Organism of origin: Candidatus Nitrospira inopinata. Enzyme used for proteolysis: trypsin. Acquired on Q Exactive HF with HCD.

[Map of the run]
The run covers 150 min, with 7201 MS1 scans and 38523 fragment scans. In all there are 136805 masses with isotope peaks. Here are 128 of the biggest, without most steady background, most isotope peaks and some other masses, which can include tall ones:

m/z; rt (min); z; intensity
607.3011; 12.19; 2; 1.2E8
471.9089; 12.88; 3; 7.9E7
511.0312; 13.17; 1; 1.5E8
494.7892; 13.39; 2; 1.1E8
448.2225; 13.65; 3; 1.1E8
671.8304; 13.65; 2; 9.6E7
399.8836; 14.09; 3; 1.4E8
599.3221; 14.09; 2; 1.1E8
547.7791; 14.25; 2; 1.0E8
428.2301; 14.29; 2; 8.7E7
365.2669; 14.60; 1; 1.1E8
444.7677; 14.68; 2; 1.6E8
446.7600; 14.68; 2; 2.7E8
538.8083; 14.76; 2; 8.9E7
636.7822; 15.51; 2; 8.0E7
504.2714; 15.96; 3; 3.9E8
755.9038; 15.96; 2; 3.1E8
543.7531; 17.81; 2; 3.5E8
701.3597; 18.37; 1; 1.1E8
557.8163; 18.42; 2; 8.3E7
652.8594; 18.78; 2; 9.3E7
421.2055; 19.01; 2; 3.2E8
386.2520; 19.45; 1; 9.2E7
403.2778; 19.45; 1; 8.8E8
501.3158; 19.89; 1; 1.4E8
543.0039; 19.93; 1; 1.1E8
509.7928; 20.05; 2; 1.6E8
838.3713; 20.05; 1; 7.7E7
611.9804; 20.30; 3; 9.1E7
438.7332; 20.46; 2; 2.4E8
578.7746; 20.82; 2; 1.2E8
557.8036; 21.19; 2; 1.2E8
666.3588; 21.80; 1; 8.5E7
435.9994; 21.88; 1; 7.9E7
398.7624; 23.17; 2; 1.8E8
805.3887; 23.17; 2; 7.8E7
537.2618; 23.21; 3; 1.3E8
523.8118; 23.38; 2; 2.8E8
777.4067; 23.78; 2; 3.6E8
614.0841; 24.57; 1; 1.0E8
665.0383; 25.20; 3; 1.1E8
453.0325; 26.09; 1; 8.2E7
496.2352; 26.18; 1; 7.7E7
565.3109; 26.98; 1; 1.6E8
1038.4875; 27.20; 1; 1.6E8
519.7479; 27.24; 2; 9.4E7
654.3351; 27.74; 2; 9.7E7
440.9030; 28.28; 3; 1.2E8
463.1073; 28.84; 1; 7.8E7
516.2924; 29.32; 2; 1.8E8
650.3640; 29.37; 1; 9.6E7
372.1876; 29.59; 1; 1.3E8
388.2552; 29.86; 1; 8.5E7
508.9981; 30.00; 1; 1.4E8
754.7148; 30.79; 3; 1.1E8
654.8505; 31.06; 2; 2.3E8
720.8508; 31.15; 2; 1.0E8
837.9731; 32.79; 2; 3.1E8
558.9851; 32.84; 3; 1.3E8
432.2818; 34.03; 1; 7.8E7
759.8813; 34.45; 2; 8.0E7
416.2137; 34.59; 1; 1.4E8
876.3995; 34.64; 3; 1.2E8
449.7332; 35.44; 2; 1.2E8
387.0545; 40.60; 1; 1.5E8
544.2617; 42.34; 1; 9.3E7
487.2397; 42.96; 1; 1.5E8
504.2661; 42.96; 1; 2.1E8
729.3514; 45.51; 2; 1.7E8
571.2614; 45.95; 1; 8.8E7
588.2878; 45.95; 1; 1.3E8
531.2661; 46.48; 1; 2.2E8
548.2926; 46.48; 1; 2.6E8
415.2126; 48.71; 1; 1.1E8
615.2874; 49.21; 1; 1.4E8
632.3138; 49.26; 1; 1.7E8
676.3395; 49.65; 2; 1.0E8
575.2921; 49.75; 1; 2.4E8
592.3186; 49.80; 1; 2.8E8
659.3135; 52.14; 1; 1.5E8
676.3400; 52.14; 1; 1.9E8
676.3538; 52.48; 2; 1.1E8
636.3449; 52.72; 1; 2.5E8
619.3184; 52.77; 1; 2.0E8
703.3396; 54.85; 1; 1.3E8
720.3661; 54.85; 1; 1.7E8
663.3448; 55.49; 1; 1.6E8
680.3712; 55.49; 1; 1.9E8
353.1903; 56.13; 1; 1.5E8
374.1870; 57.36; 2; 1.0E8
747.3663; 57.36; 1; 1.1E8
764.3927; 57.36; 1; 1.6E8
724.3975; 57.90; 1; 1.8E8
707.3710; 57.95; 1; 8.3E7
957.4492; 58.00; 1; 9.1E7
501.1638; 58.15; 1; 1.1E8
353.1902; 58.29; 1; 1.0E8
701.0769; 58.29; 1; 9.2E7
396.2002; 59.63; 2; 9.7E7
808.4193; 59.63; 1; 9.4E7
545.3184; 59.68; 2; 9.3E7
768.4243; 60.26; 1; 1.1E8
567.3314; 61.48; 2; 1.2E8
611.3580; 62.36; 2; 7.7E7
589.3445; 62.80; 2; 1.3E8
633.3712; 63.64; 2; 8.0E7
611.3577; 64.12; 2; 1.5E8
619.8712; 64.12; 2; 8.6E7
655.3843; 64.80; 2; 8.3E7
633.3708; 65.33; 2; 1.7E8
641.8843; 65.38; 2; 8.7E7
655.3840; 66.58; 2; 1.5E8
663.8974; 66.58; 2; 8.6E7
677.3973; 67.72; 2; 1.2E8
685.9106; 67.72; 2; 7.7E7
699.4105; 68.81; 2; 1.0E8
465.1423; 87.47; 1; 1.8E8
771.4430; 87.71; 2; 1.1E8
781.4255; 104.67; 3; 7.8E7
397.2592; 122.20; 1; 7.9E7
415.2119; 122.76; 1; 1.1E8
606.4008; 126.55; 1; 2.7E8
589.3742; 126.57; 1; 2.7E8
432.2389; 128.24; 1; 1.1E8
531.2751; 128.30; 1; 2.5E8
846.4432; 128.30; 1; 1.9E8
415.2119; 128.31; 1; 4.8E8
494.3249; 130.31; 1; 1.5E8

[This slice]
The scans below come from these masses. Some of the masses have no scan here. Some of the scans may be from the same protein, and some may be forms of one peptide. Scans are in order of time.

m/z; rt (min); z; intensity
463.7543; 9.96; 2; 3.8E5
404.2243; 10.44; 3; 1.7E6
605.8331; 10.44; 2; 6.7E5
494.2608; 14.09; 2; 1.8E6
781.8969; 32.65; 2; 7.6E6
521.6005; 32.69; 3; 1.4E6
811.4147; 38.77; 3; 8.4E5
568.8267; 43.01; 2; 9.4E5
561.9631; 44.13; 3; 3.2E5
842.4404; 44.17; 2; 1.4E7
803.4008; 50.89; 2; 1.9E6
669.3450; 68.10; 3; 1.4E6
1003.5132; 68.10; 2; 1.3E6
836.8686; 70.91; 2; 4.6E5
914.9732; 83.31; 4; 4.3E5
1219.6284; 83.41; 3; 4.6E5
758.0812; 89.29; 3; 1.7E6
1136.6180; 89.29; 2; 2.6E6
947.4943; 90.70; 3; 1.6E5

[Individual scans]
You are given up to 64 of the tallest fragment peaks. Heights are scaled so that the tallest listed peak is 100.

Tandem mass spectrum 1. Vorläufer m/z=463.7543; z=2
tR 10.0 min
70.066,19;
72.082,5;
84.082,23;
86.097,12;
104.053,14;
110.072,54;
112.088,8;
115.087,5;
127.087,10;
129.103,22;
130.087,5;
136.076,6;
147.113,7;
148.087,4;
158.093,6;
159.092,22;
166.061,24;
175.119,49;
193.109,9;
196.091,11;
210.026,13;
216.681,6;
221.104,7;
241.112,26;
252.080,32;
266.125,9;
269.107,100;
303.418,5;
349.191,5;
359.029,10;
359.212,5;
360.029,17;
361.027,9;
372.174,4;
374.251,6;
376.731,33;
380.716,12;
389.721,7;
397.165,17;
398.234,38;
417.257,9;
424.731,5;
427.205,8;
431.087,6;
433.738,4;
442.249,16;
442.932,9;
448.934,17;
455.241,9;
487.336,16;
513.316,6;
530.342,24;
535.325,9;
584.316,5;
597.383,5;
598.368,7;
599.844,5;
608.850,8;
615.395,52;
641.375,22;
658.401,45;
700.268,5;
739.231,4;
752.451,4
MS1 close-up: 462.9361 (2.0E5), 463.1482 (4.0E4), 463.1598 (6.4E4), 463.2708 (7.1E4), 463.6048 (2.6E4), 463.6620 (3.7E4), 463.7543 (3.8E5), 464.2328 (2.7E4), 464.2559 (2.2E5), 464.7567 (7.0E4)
Peak annotations: 175.119 (y1); 417.257 (y3); 530.342 (y4); 658.401 (y5); 398.234 (y6²⁺); 269.107 (b2); 397.165 (b3); 158.093 (y1-NH3); 513.316 (y4-NH3); 641.375 (y5-NH3); 389.721 (y6-NH3²⁺); 241.112 (a2); 455.241 (p-NH3²⁺); 266.125 (int HQ); 86.097 (immonium L/I); 104.053 (immonium M); 110.072 (immonium H); 112.088 (immonium R-NH3)
Peptide call: MHQLAK[+43.0058]R (fairly high)
From: NADH-quinone oxidoreductase subunit C (nuoC, A0A0S4KUL7, Candidatus Nitrospira)

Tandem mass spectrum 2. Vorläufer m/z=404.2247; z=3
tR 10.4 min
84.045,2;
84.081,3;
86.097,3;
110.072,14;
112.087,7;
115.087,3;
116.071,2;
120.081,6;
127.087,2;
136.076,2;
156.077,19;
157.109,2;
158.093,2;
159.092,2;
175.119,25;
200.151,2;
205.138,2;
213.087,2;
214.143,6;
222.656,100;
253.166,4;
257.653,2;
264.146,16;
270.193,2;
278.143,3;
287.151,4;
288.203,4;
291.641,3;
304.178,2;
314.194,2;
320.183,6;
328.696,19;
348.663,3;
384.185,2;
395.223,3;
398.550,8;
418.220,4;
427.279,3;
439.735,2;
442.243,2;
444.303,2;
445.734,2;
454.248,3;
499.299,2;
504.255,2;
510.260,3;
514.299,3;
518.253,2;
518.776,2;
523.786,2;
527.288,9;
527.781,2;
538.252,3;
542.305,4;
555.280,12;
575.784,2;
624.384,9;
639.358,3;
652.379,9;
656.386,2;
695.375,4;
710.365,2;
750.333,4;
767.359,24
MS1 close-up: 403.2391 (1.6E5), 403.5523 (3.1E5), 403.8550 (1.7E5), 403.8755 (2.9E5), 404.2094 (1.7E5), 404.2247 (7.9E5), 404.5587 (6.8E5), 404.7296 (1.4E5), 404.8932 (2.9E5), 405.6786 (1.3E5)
Peak annotations: 175.119 (y1); 444.303 (y3); 222.656 (y3²⁺); 656.386 (y5); 328.696 (y5²⁺); 454.248 (y7²⁺); 304.178 (b2); 418.220 (b3); 555.280 (b4); 278.143 (b4²⁺); 767.359 (b6); 384.185 (b6²⁺); 518.776 (b8²⁺); 157.109 (y1-H2O); 158.093 (y1-NH3); 314.194 (y2-NH3); 427.279 (y3-NH3); 214.143 (y3-NH3²⁺); 542.305 (y4-NH3); 639.358 (y5-NH3); 320.183 (y5-NH3²⁺); 445.734 (y7-NH3²⁺); 523.786 (y8-NH3²⁺); 287.151 (b2-NH3); 538.252 (b4-NH3); 750.333 (b6-NH3); 510.260 (b8-NH3²⁺); 527.288 (a4); 398.550 (p-NH3³⁺); 213.087 (int PD); 270.193 (int LR); 86.097 (immonium L/I); 110.072 (immonium H); 112.087 (immonium R-NH3); 120.081 (immonium F)
Peptide call: FRNHPDLRR (high)
From: NADH-quinone oxidoreductase subunit C (nuoC, A0A0S4KUL7, Candidatus Nitrospira)

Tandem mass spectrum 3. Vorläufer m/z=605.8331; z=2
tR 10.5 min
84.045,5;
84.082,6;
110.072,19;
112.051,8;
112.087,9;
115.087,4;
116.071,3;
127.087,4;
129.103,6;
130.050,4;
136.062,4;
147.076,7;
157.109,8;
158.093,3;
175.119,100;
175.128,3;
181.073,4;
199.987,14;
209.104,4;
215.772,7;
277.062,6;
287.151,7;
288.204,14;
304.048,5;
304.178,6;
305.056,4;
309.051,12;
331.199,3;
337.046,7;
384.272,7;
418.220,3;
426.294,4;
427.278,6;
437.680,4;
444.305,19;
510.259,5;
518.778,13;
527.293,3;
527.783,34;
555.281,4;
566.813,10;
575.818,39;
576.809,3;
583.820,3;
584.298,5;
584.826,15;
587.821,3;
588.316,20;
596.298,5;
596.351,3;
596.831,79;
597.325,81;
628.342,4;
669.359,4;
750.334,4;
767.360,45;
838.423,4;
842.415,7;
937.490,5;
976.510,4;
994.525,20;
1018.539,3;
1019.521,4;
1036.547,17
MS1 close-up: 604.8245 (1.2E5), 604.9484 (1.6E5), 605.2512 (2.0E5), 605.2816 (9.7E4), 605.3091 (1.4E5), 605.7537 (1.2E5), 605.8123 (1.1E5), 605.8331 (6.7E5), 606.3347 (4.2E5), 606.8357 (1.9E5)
The same neutral mass as scan 2, in a different charge state and at about the same time. The peaks in common include scan 2's b2, b3, b4, b6, b8²⁺, y1 and y3.
Peak annotations: 175.119 (y1); 444.305 (y3); 304.178 (b2); 418.220 (b3); 555.281 (b4); 767.360 (b6); 1036.547 (b8); 518.778 (b8²⁺); 157.109 (y1-H2O); 158.093 (y1-NH3); 426.294 (y3-H2O); 427.278 (y3-NH3); 287.151 (b2-NH3); 750.334 (b6-NH3); 1018.539 (b8-H2O); 1019.521 (b8-NH3); 510.259 (b8-NH3²⁺); 596.831 (p-H2O²⁺); 597.325 (p-NH3²⁺); 110.072 (immonium H); 112.087 (immonium R-NH3)
Peptide call: FRNHPDLRR (fairly high)
From: NADH-quinone oxidoreductase subunit C (nuoC, A0A0S4KUL7, Candidatus Nitrospira)

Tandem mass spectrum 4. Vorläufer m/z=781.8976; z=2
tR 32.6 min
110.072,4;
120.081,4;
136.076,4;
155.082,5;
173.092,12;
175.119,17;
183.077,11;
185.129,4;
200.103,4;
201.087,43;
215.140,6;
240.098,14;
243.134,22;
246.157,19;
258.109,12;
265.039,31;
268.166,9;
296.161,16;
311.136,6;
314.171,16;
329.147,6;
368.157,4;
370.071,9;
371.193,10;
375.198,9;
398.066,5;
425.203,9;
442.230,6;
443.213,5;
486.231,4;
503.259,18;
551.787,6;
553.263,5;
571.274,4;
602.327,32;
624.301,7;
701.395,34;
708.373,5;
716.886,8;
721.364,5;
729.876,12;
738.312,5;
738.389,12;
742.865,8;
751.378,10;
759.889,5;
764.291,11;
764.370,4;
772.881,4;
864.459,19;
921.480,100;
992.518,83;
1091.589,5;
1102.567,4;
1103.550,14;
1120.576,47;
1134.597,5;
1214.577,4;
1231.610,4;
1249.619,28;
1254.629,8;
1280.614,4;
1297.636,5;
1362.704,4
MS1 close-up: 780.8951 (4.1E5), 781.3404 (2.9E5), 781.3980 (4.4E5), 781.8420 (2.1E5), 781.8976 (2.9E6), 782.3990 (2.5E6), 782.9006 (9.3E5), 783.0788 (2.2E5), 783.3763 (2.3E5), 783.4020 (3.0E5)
Peak annotations: 175.119 (y1); 246.157 (y2); 375.198 (y3); 503.259 (y4); 602.327 (y5); 701.395 (y6); 864.459 (y7); 921.480 (y8); 992.518 (y9); 1120.576 (y10); 1249.619 (y11); 1362.704 (y12); 201.087 (b2); 314.171 (b3); 443.213 (b4); 571.274 (b5); 486.231 (y4-NH3); 1102.567 (y10-H2O); 1103.550 (y10-NH3); 551.787 (y10-H2O²⁺); 1231.610 (y11-H2O); 708.373 (y13-H2O²⁺); 183.077 (b2-H2O); 296.161 (b3-H2O); 425.203 (b4-H2O); 553.263 (b5-H2O); 624.301 (b6-H2O); 173.092 (a2); 185.129 (int AL); 200.103 (int QA); 215.140 (int LE-CO); 240.098 (int EQ-H2O); 243.134 (int LE); 258.109 (int EQ); 311.136 (int EQA-H2O); 329.147 (int EQA); 371.193 (int LEQ); 442.230 (int ALEQ); 136.076 (immonium Y)
Peptide call: EALEQAGYVVQEAR (high)
From: Signal transduction response regulator, receiver domain (NITINOP_1102, A0A0S4KRW6, Candidatus Nitrospira)

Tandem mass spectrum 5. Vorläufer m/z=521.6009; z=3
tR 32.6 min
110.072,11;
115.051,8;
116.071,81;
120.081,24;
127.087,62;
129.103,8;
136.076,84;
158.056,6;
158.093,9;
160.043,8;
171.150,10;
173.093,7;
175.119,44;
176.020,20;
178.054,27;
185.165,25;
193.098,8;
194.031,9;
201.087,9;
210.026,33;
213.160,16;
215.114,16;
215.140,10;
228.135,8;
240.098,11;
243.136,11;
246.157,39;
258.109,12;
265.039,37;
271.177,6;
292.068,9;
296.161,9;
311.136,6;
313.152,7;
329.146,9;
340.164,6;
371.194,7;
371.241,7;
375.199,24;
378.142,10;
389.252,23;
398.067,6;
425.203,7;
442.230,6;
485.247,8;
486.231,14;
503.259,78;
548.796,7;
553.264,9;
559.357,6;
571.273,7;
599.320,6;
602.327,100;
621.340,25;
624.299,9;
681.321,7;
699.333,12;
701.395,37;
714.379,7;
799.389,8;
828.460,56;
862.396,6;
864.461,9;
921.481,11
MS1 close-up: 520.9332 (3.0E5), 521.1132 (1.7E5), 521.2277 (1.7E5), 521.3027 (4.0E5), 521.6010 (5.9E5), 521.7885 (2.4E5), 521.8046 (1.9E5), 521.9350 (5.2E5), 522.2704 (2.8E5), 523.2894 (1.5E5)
The same neutral mass as scan 4, at another charge and at about the same time. Shared peaks include scan 4's y1, y2, y3, y4, y5, y6, y7 and y8.
Peak annotations: 175.119 (y1); 246.157 (y2); 375.199 (y3); 503.259 (y4); 602.327 (y5); 701.395 (y6); 864.461 (y7); 921.481 (y8); 201.087 (b2); 571.273 (b5); 699.333 (b7); 862.396 (b8); 158.093 (y1-NH3); 485.247 (y4-H2O); 486.231 (y4-NH3); 296.161 (b3-H2O); 425.203 (b4-H2O); 553.264 (b5-H2O); 624.299 (b6-H2O); 681.321 (b7-H2O); 173.093 (a2); 215.140 (int LE-CO); 228.135 (int VQ); 240.098 (int EQ-H2O); 243.136 (int LE); 258.109 (int EQ); 311.136 (int EQA-H2O); 329.146 (int EQA); 371.194 (int LEQ); 442.230 (int ALEQ); 136.076 (immonium Y)
Peptide call: EALEQAGYVVQEAR (high)
From: Signal transduction response regulator, receiver domain (NITINOP_1102, A0A0S4KRW6, Candidatus Nitrospira)

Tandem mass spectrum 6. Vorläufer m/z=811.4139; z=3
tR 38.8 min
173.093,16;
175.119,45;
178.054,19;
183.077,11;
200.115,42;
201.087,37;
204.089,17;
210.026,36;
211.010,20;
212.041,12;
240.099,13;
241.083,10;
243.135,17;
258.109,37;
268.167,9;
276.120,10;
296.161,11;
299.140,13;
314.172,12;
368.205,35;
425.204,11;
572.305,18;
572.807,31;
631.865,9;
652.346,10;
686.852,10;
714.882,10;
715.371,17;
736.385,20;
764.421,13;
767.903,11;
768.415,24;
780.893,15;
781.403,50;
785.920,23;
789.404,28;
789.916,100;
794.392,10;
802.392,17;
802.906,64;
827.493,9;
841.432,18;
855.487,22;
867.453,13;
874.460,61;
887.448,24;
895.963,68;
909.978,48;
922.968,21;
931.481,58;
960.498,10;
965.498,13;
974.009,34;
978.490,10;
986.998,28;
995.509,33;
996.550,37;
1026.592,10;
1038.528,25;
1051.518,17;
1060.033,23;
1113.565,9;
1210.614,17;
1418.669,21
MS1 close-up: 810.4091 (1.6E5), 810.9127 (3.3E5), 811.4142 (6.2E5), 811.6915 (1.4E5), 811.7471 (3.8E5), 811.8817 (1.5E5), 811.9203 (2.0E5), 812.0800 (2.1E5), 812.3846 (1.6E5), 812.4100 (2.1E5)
Peak annotations: nothing assigned
Peptide call: no confident match

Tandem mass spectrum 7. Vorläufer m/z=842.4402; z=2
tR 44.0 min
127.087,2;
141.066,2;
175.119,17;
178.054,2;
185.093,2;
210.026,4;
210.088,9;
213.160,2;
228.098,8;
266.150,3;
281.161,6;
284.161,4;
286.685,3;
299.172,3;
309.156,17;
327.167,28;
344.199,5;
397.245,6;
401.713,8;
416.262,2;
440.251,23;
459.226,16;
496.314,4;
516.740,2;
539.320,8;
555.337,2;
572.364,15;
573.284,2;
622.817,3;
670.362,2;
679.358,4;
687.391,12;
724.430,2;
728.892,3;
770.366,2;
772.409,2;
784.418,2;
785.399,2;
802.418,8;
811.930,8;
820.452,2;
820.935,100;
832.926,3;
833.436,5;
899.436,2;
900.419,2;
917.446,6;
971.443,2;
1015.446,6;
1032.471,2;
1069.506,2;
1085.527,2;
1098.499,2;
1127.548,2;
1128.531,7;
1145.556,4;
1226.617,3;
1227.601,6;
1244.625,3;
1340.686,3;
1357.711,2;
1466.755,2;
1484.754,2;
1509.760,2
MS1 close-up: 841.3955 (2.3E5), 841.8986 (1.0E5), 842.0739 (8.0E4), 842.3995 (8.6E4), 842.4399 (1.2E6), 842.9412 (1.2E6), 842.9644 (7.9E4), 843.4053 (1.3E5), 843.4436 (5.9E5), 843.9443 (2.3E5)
Peak annotations: 175.119 (y1); 572.364 (y4); 687.391 (y5); 802.418 (y6); 917.446 (y7); 459.226 (y7²⁺); 1032.471 (y8); 516.740 (y8²⁺); 1145.556 (y9); 573.284 (y9²⁺); 1244.625 (y10); 622.817 (y10²⁺); 1357.711 (y11); 679.358 (y11²⁺); 728.892 (y12²⁺); 772.409 (y13²⁺); 141.066 (b1); 228.098 (b2); 327.167 (b3); 440.251 (b4); 539.320 (b5); 1509.760 (b13); 555.337 (y4-NH3); 670.362 (y5-NH3); 785.399 (y6-NH3); 899.436 (y7-H2O); 900.419 (y7-NH3); 1015.446 (y8-NH3); 1127.548 (y9-H2O); 1128.531 (y9-NH3); 1226.617 (y10-H2O); 1227.601 (y10-NH3); 1340.686 (y11-NH3); 210.088 (b2-H2O); 309.156 (b3-H2O); 299.172 (a3); 833.436 (p-H2O²⁺); 213.160 (int VL)
Peptide call: [+43.0058]-PSVLVIDDDDQIRR (fairly high)
From: Signal transduction response regulator, receiver domain (NITINOP_1102, A0A0S4KRW6, Candidatus Nitrospira)

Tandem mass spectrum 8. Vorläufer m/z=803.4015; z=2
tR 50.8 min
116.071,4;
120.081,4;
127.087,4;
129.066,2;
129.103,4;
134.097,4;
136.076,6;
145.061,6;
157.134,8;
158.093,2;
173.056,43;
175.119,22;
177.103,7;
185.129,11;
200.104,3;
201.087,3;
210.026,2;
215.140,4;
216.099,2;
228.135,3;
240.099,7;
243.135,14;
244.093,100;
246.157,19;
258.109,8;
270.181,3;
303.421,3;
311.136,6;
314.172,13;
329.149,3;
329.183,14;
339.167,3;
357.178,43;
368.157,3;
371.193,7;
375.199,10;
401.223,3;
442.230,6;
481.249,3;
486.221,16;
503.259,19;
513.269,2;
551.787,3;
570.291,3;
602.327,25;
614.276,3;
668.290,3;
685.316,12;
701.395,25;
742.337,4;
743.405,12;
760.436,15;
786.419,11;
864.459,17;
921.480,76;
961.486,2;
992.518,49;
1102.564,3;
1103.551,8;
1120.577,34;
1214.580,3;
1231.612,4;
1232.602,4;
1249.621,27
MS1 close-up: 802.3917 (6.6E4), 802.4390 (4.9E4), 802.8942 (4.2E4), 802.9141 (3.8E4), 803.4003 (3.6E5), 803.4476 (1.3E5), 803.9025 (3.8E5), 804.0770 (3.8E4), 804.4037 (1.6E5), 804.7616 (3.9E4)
Relative to scan 5, this peptide measures about 43.01 Da heavier. Recurring here: scan 5's y1, y2, y3, y4, y5, y6, y7 and y8. Shifted by that mass: scan 5's b2 to 244.093, b5 to 614.276, b7 to 742.337.
Peak annotations: 175.119 (y1); 246.157 (y2); 375.199 (y3); 503.259 (y4); 602.327 (y5); 701.395 (y6); 864.459 (y7); 921.480 (y8); 992.518 (y9); 1120.577 (y10); 1249.621 (y11); 173.056 (b1); 244.093 (b2); 357.178 (b3); 486.221 (b4); 614.276 (b5); 685.316 (b6); 742.337 (b7); 158.093 (y1-NH3); 1102.564 (y10-H2O); 551.787 (y10-H2O²⁺); 1232.602 (y11-NH3); 339.167 (b3-H2O); 668.290 (b6-NH3); 1214.580 (b11-NH3); 145.061 (a1); 216.099 (a2); 329.183 (a3); 129.066 (int AG); 157.134 (int AL-CO); 185.129 (int AL); 200.104 (int QA); 201.087 (int EA); 215.140 (int LE-CO); 228.135 (int VQ); 240.099 (int EQ-H2O); 243.135 (int LE); 258.109 (int EQ); 311.136 (int EQA-H2O); 314.172 (int ALE); 329.149 (int EQA); 371.193 (int LEQ); 442.230 (int ALEQ); 136.076 (immonium Y)
Peptide call: [+43.0058]-EALEQAGYVVQEAR (fairly high)
From: Signal transduction response regulator, receiver domain (NITINOP_1102, A0A0S4KRW6, Candidatus Nitrospira)

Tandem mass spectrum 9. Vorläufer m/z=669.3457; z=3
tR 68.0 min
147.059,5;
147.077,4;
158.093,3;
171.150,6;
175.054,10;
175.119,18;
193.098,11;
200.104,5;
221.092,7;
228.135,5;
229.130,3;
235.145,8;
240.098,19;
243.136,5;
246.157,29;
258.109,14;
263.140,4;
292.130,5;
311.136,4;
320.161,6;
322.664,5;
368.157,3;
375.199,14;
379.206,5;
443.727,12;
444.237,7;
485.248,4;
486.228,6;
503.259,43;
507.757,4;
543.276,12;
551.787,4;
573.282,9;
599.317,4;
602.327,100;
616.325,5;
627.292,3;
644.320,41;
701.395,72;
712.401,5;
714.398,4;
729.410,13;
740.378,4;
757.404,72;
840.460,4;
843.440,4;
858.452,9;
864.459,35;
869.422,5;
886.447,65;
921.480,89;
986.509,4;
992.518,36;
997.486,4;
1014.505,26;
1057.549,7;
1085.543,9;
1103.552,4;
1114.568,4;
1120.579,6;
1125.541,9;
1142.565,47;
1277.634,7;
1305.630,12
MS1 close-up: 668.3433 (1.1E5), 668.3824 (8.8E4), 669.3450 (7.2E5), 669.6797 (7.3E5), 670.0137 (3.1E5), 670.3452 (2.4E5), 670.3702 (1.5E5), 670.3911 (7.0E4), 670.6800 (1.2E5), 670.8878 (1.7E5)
Against scan 8, this peptide measures about 400.23 Da heavier. Shared peaks include that scan's y3, y4, y5, y6, y7, y8, y9 and y10. Moved by the same mass: that scan's b1 to 573.282 (b4 here), b2 to 644.320 (b5 here), b3 to 757.404 (b6 here), b4 to 886.447 (b7 here), b5 to 1014.505 (b8 here).
Peak annotations: 175.119 (y1); 246.157 (y2); 375.199 (y3); 503.259 (y4); 602.327 (y5); 701.395 (y6); 864.459 (y7); 921.480 (y8); 992.518 (y9); 1120.579 (y10); 175.054 (b1); 444.237 (b3); 573.282 (b4); 644.320 (b5); 322.664 (b5²⁺); 757.404 (b6); 379.206 (b6²⁺); 886.447 (b7); 443.727 (b7²⁺); 1014.505 (b8); 507.757 (b8²⁺); 1085.543 (b9); 543.276 (b9²⁺); 1142.565 (b10); 1305.630 (b11); 158.093 (y1-NH3); 229.130 (y2-NH3); 485.248 (y4-H2O); 486.228 (y4-NH3); 1103.552 (y10-NH3); 551.787 (y10-H2O²⁺); 627.292 (b5-NH3); 740.378 (b6-NH3); 869.422 (b7-NH3); 997.486 (b8-NH3); 1125.541 (b10-NH3); 147.059 (a1); 616.325 (a5); 729.410 (a6); 858.452 (a7); 986.509 (a8); 1057.549 (a9); 1114.568 (a10); 1277.634 (a11); 193.098 (int GY-CO); 200.104 (int QA); 221.092 (int GY); 228.135 (int VQ); 235.145 (int YV-CO); 240.098 (int EQ-H2O); 243.136 (int LE); 258.109 (int EQ); 263.140 (int YV); 292.130 (int AGY); 320.161 (int GYV)
Peptide call: [+43.0058]-MIREALEQAGYVVQEAR (fairly high)
From: Signal transduction response regulator, receiver domain (NITINOP_1102, A0A0S4KRW6, Candidatus Nitrospira)

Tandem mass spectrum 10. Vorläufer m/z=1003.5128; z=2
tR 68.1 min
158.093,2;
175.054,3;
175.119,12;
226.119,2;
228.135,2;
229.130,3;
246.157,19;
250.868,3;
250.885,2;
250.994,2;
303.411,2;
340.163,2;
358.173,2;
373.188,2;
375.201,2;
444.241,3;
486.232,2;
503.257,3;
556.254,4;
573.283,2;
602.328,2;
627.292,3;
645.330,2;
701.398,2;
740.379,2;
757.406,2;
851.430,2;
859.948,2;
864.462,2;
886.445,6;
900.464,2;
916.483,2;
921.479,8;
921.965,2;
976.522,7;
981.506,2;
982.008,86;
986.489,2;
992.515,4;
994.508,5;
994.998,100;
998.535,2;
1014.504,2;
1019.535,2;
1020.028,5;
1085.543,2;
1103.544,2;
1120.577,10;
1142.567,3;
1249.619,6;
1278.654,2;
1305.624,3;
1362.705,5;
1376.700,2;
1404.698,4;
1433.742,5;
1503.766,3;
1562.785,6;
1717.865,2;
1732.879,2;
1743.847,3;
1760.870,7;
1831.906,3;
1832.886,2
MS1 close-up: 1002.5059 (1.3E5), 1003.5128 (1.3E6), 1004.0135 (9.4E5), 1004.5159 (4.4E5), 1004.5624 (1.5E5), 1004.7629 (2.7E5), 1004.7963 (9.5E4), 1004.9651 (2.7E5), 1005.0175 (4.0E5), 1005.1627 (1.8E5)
Same neutral mass as scan 9, at another charge and at about the same time. Shared peaks include that scan's y3, y4, y5, y6, y7, y8, y9 and y10.
Peak annotations: 175.119 (y1); 246.157 (y2); 375.201 (y3); 503.257 (y4); 602.328 (y5); 701.398 (y6); 864.462 (y7); 921.479 (y8); 992.515 (y9); 1120.577 (y10); 1249.619 (y11); 1362.705 (y12); 1433.742 (y13); 1562.785 (y14); 859.948 (y15²⁺); 916.483 (y16²⁺); 175.054 (b1); 444.241 (b3); 573.283 (b4); 757.406 (b6); 886.445 (b7); 1014.504 (b8); 1085.543 (b9); 1142.567 (b10); 1305.624 (b11); 1404.698 (b12); 1503.766 (b13); 1760.870 (b15); 1831.906 (b16); 158.093 (y1-NH3); 229.130 (y2-NH3); 358.173 (y3-NH3); 486.232 (y4-NH3); 1103.544 (y10-NH3); 851.430 (y15-NH3²⁺); 556.254 (b4-NH3); 627.292 (b5-NH3); 740.379 (b6-NH3); 1743.847 (b15-NH3); 1376.700 (a12); 1732.879 (a15); 994.508 (p-H2O²⁺); 994.998 (p-NH3²⁺); 228.135 (int VQ)
Peptide call: [+43.0058]-MIREALEQAGYVVQEAR (fairly high)
From: Signal transduction response regulator, receiver domain (NITINOP_1102, A0A0S4KRW6, Candidatus Nitrospira)

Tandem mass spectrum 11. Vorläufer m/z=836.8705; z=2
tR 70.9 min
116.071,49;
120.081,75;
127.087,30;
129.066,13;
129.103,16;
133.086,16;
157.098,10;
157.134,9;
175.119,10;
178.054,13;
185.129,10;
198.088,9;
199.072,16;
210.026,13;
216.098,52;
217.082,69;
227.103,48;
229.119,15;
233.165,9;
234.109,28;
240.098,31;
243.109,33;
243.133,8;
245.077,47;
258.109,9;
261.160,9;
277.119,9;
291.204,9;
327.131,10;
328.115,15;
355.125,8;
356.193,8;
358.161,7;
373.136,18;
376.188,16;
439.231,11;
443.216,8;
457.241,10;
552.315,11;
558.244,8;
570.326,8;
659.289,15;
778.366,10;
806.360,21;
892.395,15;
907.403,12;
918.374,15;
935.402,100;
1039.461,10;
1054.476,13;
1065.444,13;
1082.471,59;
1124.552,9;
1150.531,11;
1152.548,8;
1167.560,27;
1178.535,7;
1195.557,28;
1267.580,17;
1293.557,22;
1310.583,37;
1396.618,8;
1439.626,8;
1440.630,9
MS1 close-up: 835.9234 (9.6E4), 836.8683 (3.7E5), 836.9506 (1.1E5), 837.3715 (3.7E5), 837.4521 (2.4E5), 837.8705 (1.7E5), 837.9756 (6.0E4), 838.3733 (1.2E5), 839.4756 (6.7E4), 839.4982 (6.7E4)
Peak annotations: 234.109 (y2); 443.216 (b3); 558.244 (b4); 659.289 (b5); 806.360 (b6); 935.402 (b7); 1082.471 (b8); 1195.557 (b9); 1310.583 (b10); 1439.626 (b11); 216.098 (y2-H2O); 217.082 (y2-NH3); 918.374 (b7-NH3); 1065.444 (b8-NH3); 1178.535 (b9-NH3); 1293.557 (b10-NH3); 778.366 (a6); 907.403 (a7); 1054.476 (a8); 1167.560 (a9); 229.119 (int LD); 233.165 (int FL-CO); 240.098 (int EQ-H2O); 245.077 (int DE); 258.109 (int EQ); 261.160 (int FL); 277.119 (int FE); 355.125 (int DEQ-H2O); 358.161 (int LDE); 373.136 (int DEQ); 376.188 (int FLD); 120.081 (immonium F); 1440.630 (b11 M+1)
Peptide call: [+43.0058]-GWRDTFEFLDEQS (fairly high)
From: NADH-quinone oxidoreductase subunit C (nuoC, A0A0S4KUL7, Candidatus Nitrospira)

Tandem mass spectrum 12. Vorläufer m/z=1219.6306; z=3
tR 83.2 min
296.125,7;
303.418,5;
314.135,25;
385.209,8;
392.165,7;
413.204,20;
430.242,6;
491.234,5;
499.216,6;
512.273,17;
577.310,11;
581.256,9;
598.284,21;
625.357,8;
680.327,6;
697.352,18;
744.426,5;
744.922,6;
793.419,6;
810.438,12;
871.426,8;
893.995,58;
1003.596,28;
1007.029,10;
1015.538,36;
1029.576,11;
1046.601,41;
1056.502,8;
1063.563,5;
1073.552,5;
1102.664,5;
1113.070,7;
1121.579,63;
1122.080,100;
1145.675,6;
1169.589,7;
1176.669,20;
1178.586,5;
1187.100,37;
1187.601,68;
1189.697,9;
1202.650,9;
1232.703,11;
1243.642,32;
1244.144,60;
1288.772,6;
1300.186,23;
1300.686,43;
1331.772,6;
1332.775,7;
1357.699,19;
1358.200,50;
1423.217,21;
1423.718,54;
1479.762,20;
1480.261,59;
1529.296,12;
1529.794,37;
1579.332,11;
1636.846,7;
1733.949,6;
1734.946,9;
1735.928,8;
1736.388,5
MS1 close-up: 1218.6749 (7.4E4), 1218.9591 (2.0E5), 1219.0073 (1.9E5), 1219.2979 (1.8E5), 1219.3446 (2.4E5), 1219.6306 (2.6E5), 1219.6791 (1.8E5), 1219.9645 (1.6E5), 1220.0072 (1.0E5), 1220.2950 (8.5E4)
Peak annotations: 430.242 (y4); 577.310 (y5); 744.426 (y13²⁺); 893.995 (y16²⁺); 1015.538 (y18²⁺); 1121.579 (y20²⁺); 1187.100 (y21²⁺); 1243.642 (y22²⁺); 1300.186 (y23²⁺); 1357.699 (y24²⁺); 1423.217 (y25²⁺); 1479.762 (y26²⁺); 1529.296 (y27²⁺); 499.216 (b5); 598.284 (b6); 697.352 (b7); 810.438 (b8); 1056.502 (b10); 1169.589 (b11); 1007.029 (y18-NH3²⁺); 1113.070 (y20-NH3²⁺); 1178.586 (y21-NH3²⁺); 581.256 (b6-NH3); 680.327 (b7-NH3); 296.125 (int PTD-H2O); 314.135 (int PTD); 413.204 (int PTDV); 512.273 (int PTDVV); 625.357 (int PTDVVL); 744.922 (y13²⁺ M+1); 1122.080 (y20²⁺ M+1); 1187.601 (y21²⁺ M+1); 1244.144 (y22²⁺ M+1); 1300.686 (y23²⁺ M+1); 1358.200 (y24²⁺ M+1); 1423.718 (y25²⁺ M+1); 1480.261 (y26²⁺ M+1); 1529.794 (y27²⁺ M+1)
Peptide call: ANPTDVVLMDILMPDQDGLESILALRQEFPSAR via the M+2 peak (fairly high)
From: Signal transduction response regulator, receiver domain (NITINOP_1102, A0A0S4KRW6, Candidatus Nitrospira)

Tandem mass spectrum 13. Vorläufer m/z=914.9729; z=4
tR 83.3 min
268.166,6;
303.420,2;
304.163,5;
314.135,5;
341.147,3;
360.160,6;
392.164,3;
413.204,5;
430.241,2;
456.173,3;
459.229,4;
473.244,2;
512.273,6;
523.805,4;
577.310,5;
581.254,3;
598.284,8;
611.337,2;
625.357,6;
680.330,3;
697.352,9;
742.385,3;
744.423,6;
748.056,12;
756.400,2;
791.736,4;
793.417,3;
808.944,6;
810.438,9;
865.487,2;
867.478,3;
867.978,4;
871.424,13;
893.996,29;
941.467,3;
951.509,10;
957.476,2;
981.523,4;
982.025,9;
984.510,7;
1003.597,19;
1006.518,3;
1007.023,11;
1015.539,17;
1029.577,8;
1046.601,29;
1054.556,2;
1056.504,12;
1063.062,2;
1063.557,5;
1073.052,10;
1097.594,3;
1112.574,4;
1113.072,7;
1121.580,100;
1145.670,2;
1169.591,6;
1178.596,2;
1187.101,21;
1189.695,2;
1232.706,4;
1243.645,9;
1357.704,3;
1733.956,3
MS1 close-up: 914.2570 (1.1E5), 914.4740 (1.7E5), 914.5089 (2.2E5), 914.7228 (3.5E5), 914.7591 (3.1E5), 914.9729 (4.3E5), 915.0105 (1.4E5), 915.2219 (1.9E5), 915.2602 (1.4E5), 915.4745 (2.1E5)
Peak annotations: 430.241 (y4); 577.310 (y5); 744.423 (y13²⁺); 808.944 (y14²⁺); 865.487 (y15²⁺); 893.996 (y16²⁺); 951.509 (y17²⁺); 1015.539 (y18²⁺); 1073.052 (y19²⁺); 1121.580 (y20²⁺); 748.056 (y20³⁺); 1187.101 (y21²⁺); 791.736 (y21³⁺); 1243.645 (y22²⁺); 1357.704 (y24²⁺); 598.284 (b6); 697.352 (b7); 810.438 (b8); 1056.504 (b10); 1169.591 (b11); 1007.023 (y18-NH3²⁺); 1112.574 (y20-H2O²⁺); 1113.072 (y20-NH3²⁺); 1178.596 (y21-NH3²⁺); 581.254 (b6-NH3); 680.330 (b7-NH3); 793.417 (b8-NH3); 314.135 (int PTD); 341.147 (int PDQ); 360.160 (int LMD); 413.204 (int PTDV); 456.173 (int PDQD); 459.229 (int VLMD); 473.244 (int LMDI); 512.273 (int PTDVV); 625.357 (int PTDVVL)
Peptide call: ANPTDVVLMDILMPDQDGLESILALRQEFPSAR via the M+2 peak (high)
From: Signal transduction response regulator, receiver domain (NITINOP_1102, A0A0S4KRW6, Candidatus Nitrospira)

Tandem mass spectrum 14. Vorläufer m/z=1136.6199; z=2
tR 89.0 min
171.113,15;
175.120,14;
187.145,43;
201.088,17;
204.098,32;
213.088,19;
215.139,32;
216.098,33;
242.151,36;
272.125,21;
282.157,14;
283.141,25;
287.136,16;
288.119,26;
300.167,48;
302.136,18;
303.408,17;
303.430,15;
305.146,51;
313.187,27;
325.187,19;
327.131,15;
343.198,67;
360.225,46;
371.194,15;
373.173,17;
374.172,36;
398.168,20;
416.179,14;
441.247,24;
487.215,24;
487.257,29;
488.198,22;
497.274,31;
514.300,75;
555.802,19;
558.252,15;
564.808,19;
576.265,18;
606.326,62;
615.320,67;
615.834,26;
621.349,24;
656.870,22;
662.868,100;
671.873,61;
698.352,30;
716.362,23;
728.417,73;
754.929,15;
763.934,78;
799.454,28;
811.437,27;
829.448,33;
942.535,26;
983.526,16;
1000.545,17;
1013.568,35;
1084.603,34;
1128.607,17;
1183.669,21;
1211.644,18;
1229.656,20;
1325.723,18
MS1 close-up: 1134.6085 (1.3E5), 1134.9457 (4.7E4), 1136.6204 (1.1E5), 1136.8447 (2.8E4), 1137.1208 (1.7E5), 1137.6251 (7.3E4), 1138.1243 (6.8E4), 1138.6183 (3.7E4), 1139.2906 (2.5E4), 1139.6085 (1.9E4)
Peak annotations: 204.098 (y2); 305.146 (y3); 576.265 (y6); 215.139 (b2); 343.198 (b3); 514.300 (b4); 1000.545 (b8); 1128.607 (b9); 1229.656 (b10); 671.873 (b11²⁺); 728.417 (b12²⁺); 763.934 (b13²⁺); 799.454 (b14²⁺); 287.136 (y3-H2O); 288.119 (y3-NH3); 416.179 (y4-H2O); 487.215 (y5-H2O); 488.198 (y5-NH3); 558.252 (y6-H2O); 325.187 (b3-H2O); 497.274 (b4-NH3); 983.526 (b8-NH3); 1211.644 (b10-H2O); 606.326 (b10-H2O²⁺); 1325.723 (b11-NH3); 662.868 (b11-H2O²⁺); 754.929 (b13-H2O²⁺); 187.145 (a2); 171.113 (int AV); 201.088 (int AE); 216.098 (int TN); 242.151 (int IQ); 272.125 (int AAE); 300.167 (int QK[+43.0058]); 302.136 (int AET); 313.187 (int AAVA); 371.194 (int ELQ); 373.173 (int AAET); 374.172 (int PFE); 487.257 (int PFEL); 716.362 (int PFELQT)
Peptide call: TIQK[+43.0058]PFELQTLLAAVAAETNA (fairly high)
From: Signal transduction response regulator, receiver domain (NITINOP_1102, A0A0S4KRW6, Candidatus Nitrospira)

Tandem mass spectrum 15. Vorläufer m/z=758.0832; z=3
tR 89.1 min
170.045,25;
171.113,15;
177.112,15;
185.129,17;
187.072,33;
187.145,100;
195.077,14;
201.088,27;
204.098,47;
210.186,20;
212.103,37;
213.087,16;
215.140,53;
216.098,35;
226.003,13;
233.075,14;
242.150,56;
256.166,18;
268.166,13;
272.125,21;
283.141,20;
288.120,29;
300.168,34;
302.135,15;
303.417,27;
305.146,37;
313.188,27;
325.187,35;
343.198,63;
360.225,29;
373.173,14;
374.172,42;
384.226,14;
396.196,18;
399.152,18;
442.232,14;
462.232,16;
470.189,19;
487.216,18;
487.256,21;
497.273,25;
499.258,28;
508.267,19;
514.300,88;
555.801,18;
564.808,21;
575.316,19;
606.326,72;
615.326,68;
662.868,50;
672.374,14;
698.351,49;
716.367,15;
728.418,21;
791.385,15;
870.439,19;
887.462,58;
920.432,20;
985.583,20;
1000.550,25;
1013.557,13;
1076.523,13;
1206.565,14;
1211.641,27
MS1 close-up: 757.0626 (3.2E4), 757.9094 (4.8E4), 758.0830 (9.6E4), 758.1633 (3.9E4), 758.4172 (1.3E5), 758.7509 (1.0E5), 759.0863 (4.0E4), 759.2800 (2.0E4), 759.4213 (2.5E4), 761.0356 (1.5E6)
Same neutral mass as scan 14, in a different charge state and at about the same time. The peaks in common include scan 14's b2, b3, b4, b8, b12²⁺, y2 and y3.
Peak annotations: 204.098 (y2); 305.146 (y3); 215.140 (b2); 343.198 (b3); 514.300 (b4); 887.462 (b7); 1000.550 (b8); 564.808 (b9²⁺); 615.326 (b10²⁺); 728.418 (b12²⁺); 187.072 (y2-NH3); 288.120 (y3-NH3); 487.216 (y5-H2O); 325.187 (b3-H2O); 497.273 (b4-NH3); 870.439 (b7-NH3); 555.801 (b9-H2O²⁺); 1211.641 (b10-H2O); 606.326 (b10-H2O²⁺); 662.868 (b11-H2O²⁺); 187.145 (a2); 171.113 (int AV); 185.129 (int LA); 201.088 (int AE); 216.098 (int TN); 242.150 (int IQ); 256.166 (int LAA); 272.125 (int AAE); 300.168 (int QK[+43.0058]); 302.135 (int AET); 313.188 (int AAVA); 373.173 (int AAET); 374.172 (int PFE); 487.256 (int PFEL); 716.367 (int PFELQT)
Peptide call: TIQK[+43.0058]PFELQTLLAAVAAETNA (fairly high)
From: Signal transduction response regulator, receiver domain (NITINOP_1102, A0A0S4KRW6, Candidatus Nitrospira)

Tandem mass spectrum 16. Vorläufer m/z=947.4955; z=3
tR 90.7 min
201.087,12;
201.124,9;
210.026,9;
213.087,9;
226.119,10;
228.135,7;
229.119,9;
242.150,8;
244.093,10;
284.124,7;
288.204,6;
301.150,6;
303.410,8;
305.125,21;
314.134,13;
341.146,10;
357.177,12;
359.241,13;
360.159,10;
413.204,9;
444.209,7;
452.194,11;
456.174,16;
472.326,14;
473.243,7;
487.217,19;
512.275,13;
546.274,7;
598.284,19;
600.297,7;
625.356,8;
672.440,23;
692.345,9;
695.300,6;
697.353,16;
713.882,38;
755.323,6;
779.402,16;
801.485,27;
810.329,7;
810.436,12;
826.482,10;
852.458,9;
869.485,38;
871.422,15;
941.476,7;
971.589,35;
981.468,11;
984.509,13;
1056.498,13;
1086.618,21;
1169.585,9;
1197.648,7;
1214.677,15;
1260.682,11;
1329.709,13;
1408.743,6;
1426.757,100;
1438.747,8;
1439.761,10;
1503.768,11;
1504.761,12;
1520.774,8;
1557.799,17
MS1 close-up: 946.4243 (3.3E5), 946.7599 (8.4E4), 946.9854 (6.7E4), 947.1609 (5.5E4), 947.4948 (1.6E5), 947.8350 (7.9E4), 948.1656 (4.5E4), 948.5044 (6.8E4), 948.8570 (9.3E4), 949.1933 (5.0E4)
Peak annotations: 288.204 (y2); 359.241 (y3); 472.326 (y4); 672.440 (y6); 801.485 (y7); 971.589 (y9); 1086.618 (y10); 1214.677 (y11); 1329.709 (y12); 1426.757 (y13); 713.882 (y13²⁺); 1557.799 (y14); 779.402 (y14²⁺); 598.284 (b6); 697.353 (b7); 810.436 (b8); 941.476 (b9); 1056.498 (b10); 1169.585 (b11); 1197.648 (y11-NH3); 1408.743 (y13-H2O); 201.124 (int SI); 213.087 (int PD); 229.119 (int DI); 244.093 (int DQ); 314.134 (int PTD); 341.146 (int PDQ); 360.159 (int LMD); 413.204 (int PTDV); 456.174 (int PDQD); 473.243 (int LMDI); 512.275 (int PTDVV); 625.356 (int PTDVVL)
Peptide call: ANPTDVVLMDILMPDQDGLESILALR via the M+1 peak (high)
From: Signal transduction response regulator, receiver domain (NITINOP_1102, A0A0S4KRW6, Candidatus Nitrospira)

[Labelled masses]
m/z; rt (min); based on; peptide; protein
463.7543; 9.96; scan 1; MHQLAK[+43.0058]R; nuoC
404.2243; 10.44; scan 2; FRNHPDLRR; nuoC
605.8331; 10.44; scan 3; FRNHPDLRR; nuoC
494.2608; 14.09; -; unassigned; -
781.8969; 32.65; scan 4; EALEQAGYVVQEAR; Signal transduction response regulator, receiver domain (A0A0S4KRW6)
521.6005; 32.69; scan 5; EALEQAGYVVQEAR; Signal transduction response regulator, receiver domain (A0A0S4KRW6)
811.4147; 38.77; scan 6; unassigned; -
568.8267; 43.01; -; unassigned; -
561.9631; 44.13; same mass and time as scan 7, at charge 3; [+43.0058]-PSVLVIDDDDQIRR; Signal transduction response regulator, receiver domain (A0A0S4KRW6)
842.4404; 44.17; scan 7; [+43.0058]-PSVLVIDDDDQIRR; Signal transduction response regulator, receiver domain (A0A0S4KRW6)
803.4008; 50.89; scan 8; [+43.0058]-EALEQAGYVVQEAR; Signal transduction response regulator, receiver domain (A0A0S4KRW6)
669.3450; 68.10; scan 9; [+43.0058]-MIREALEQAGYVVQEAR; Signal transduction response regulator, receiver domain (A0A0S4KRW6)
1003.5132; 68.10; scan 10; [+43.0058]-MIREALEQAGYVVQEAR; Signal transduction response regulator, receiver domain (A0A0S4KRW6)
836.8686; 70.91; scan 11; [+43.0058]-GWRDTFEFLDEQS; nuoC
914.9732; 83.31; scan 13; ANPTDVVLMDILMPDQDGLESILALRQEFPSAR via the M+2 peak; Signal transduction response regulator, receiver domain (A0A0S4KRW6)
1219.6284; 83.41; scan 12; ANPTDVVLMDILMPDQDGLESILALRQEFPSAR via the M+2 peak; Signal transduction response regulator, receiver domain (A0A0S4KRW6)
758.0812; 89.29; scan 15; TIQK[+43.0058]PFELQTLLAAVAAETNA; Signal transduction response regulator, receiver domain (A0A0S4KRW6)
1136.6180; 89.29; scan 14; TIQK[+43.0058]PFELQTLLAAVAAETNA; Signal transduction response regulator, receiver domain (A0A0S4KRW6)
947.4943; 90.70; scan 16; ANPTDVVLMDILMPDQDGLESILALR via the M+1 peak; Signal transduction response regulator, receiver domain (A0A0S4KRW6)

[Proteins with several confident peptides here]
- Scans 1, 2, 3 and 11: 3 peptides of NADH-quinone oxidoreductase subunit C (nuoC, A0A0S4KUL7, Candidatus Nitrospira). These scans cover residues 1-7, 121-129 and 152-164 of its 164 residues.
- Scans 4, 5, 7, 8, 9, 10, 12, 13, 14, 15 and 16: 6 peptides of Signal transduction response regulator, receiver domain (NITINOP_1102, A0A0S4KRW6, Candidatus Nitrospira). These scans cover residues 2-32, 43-75 and 103-123 of its 123 residues.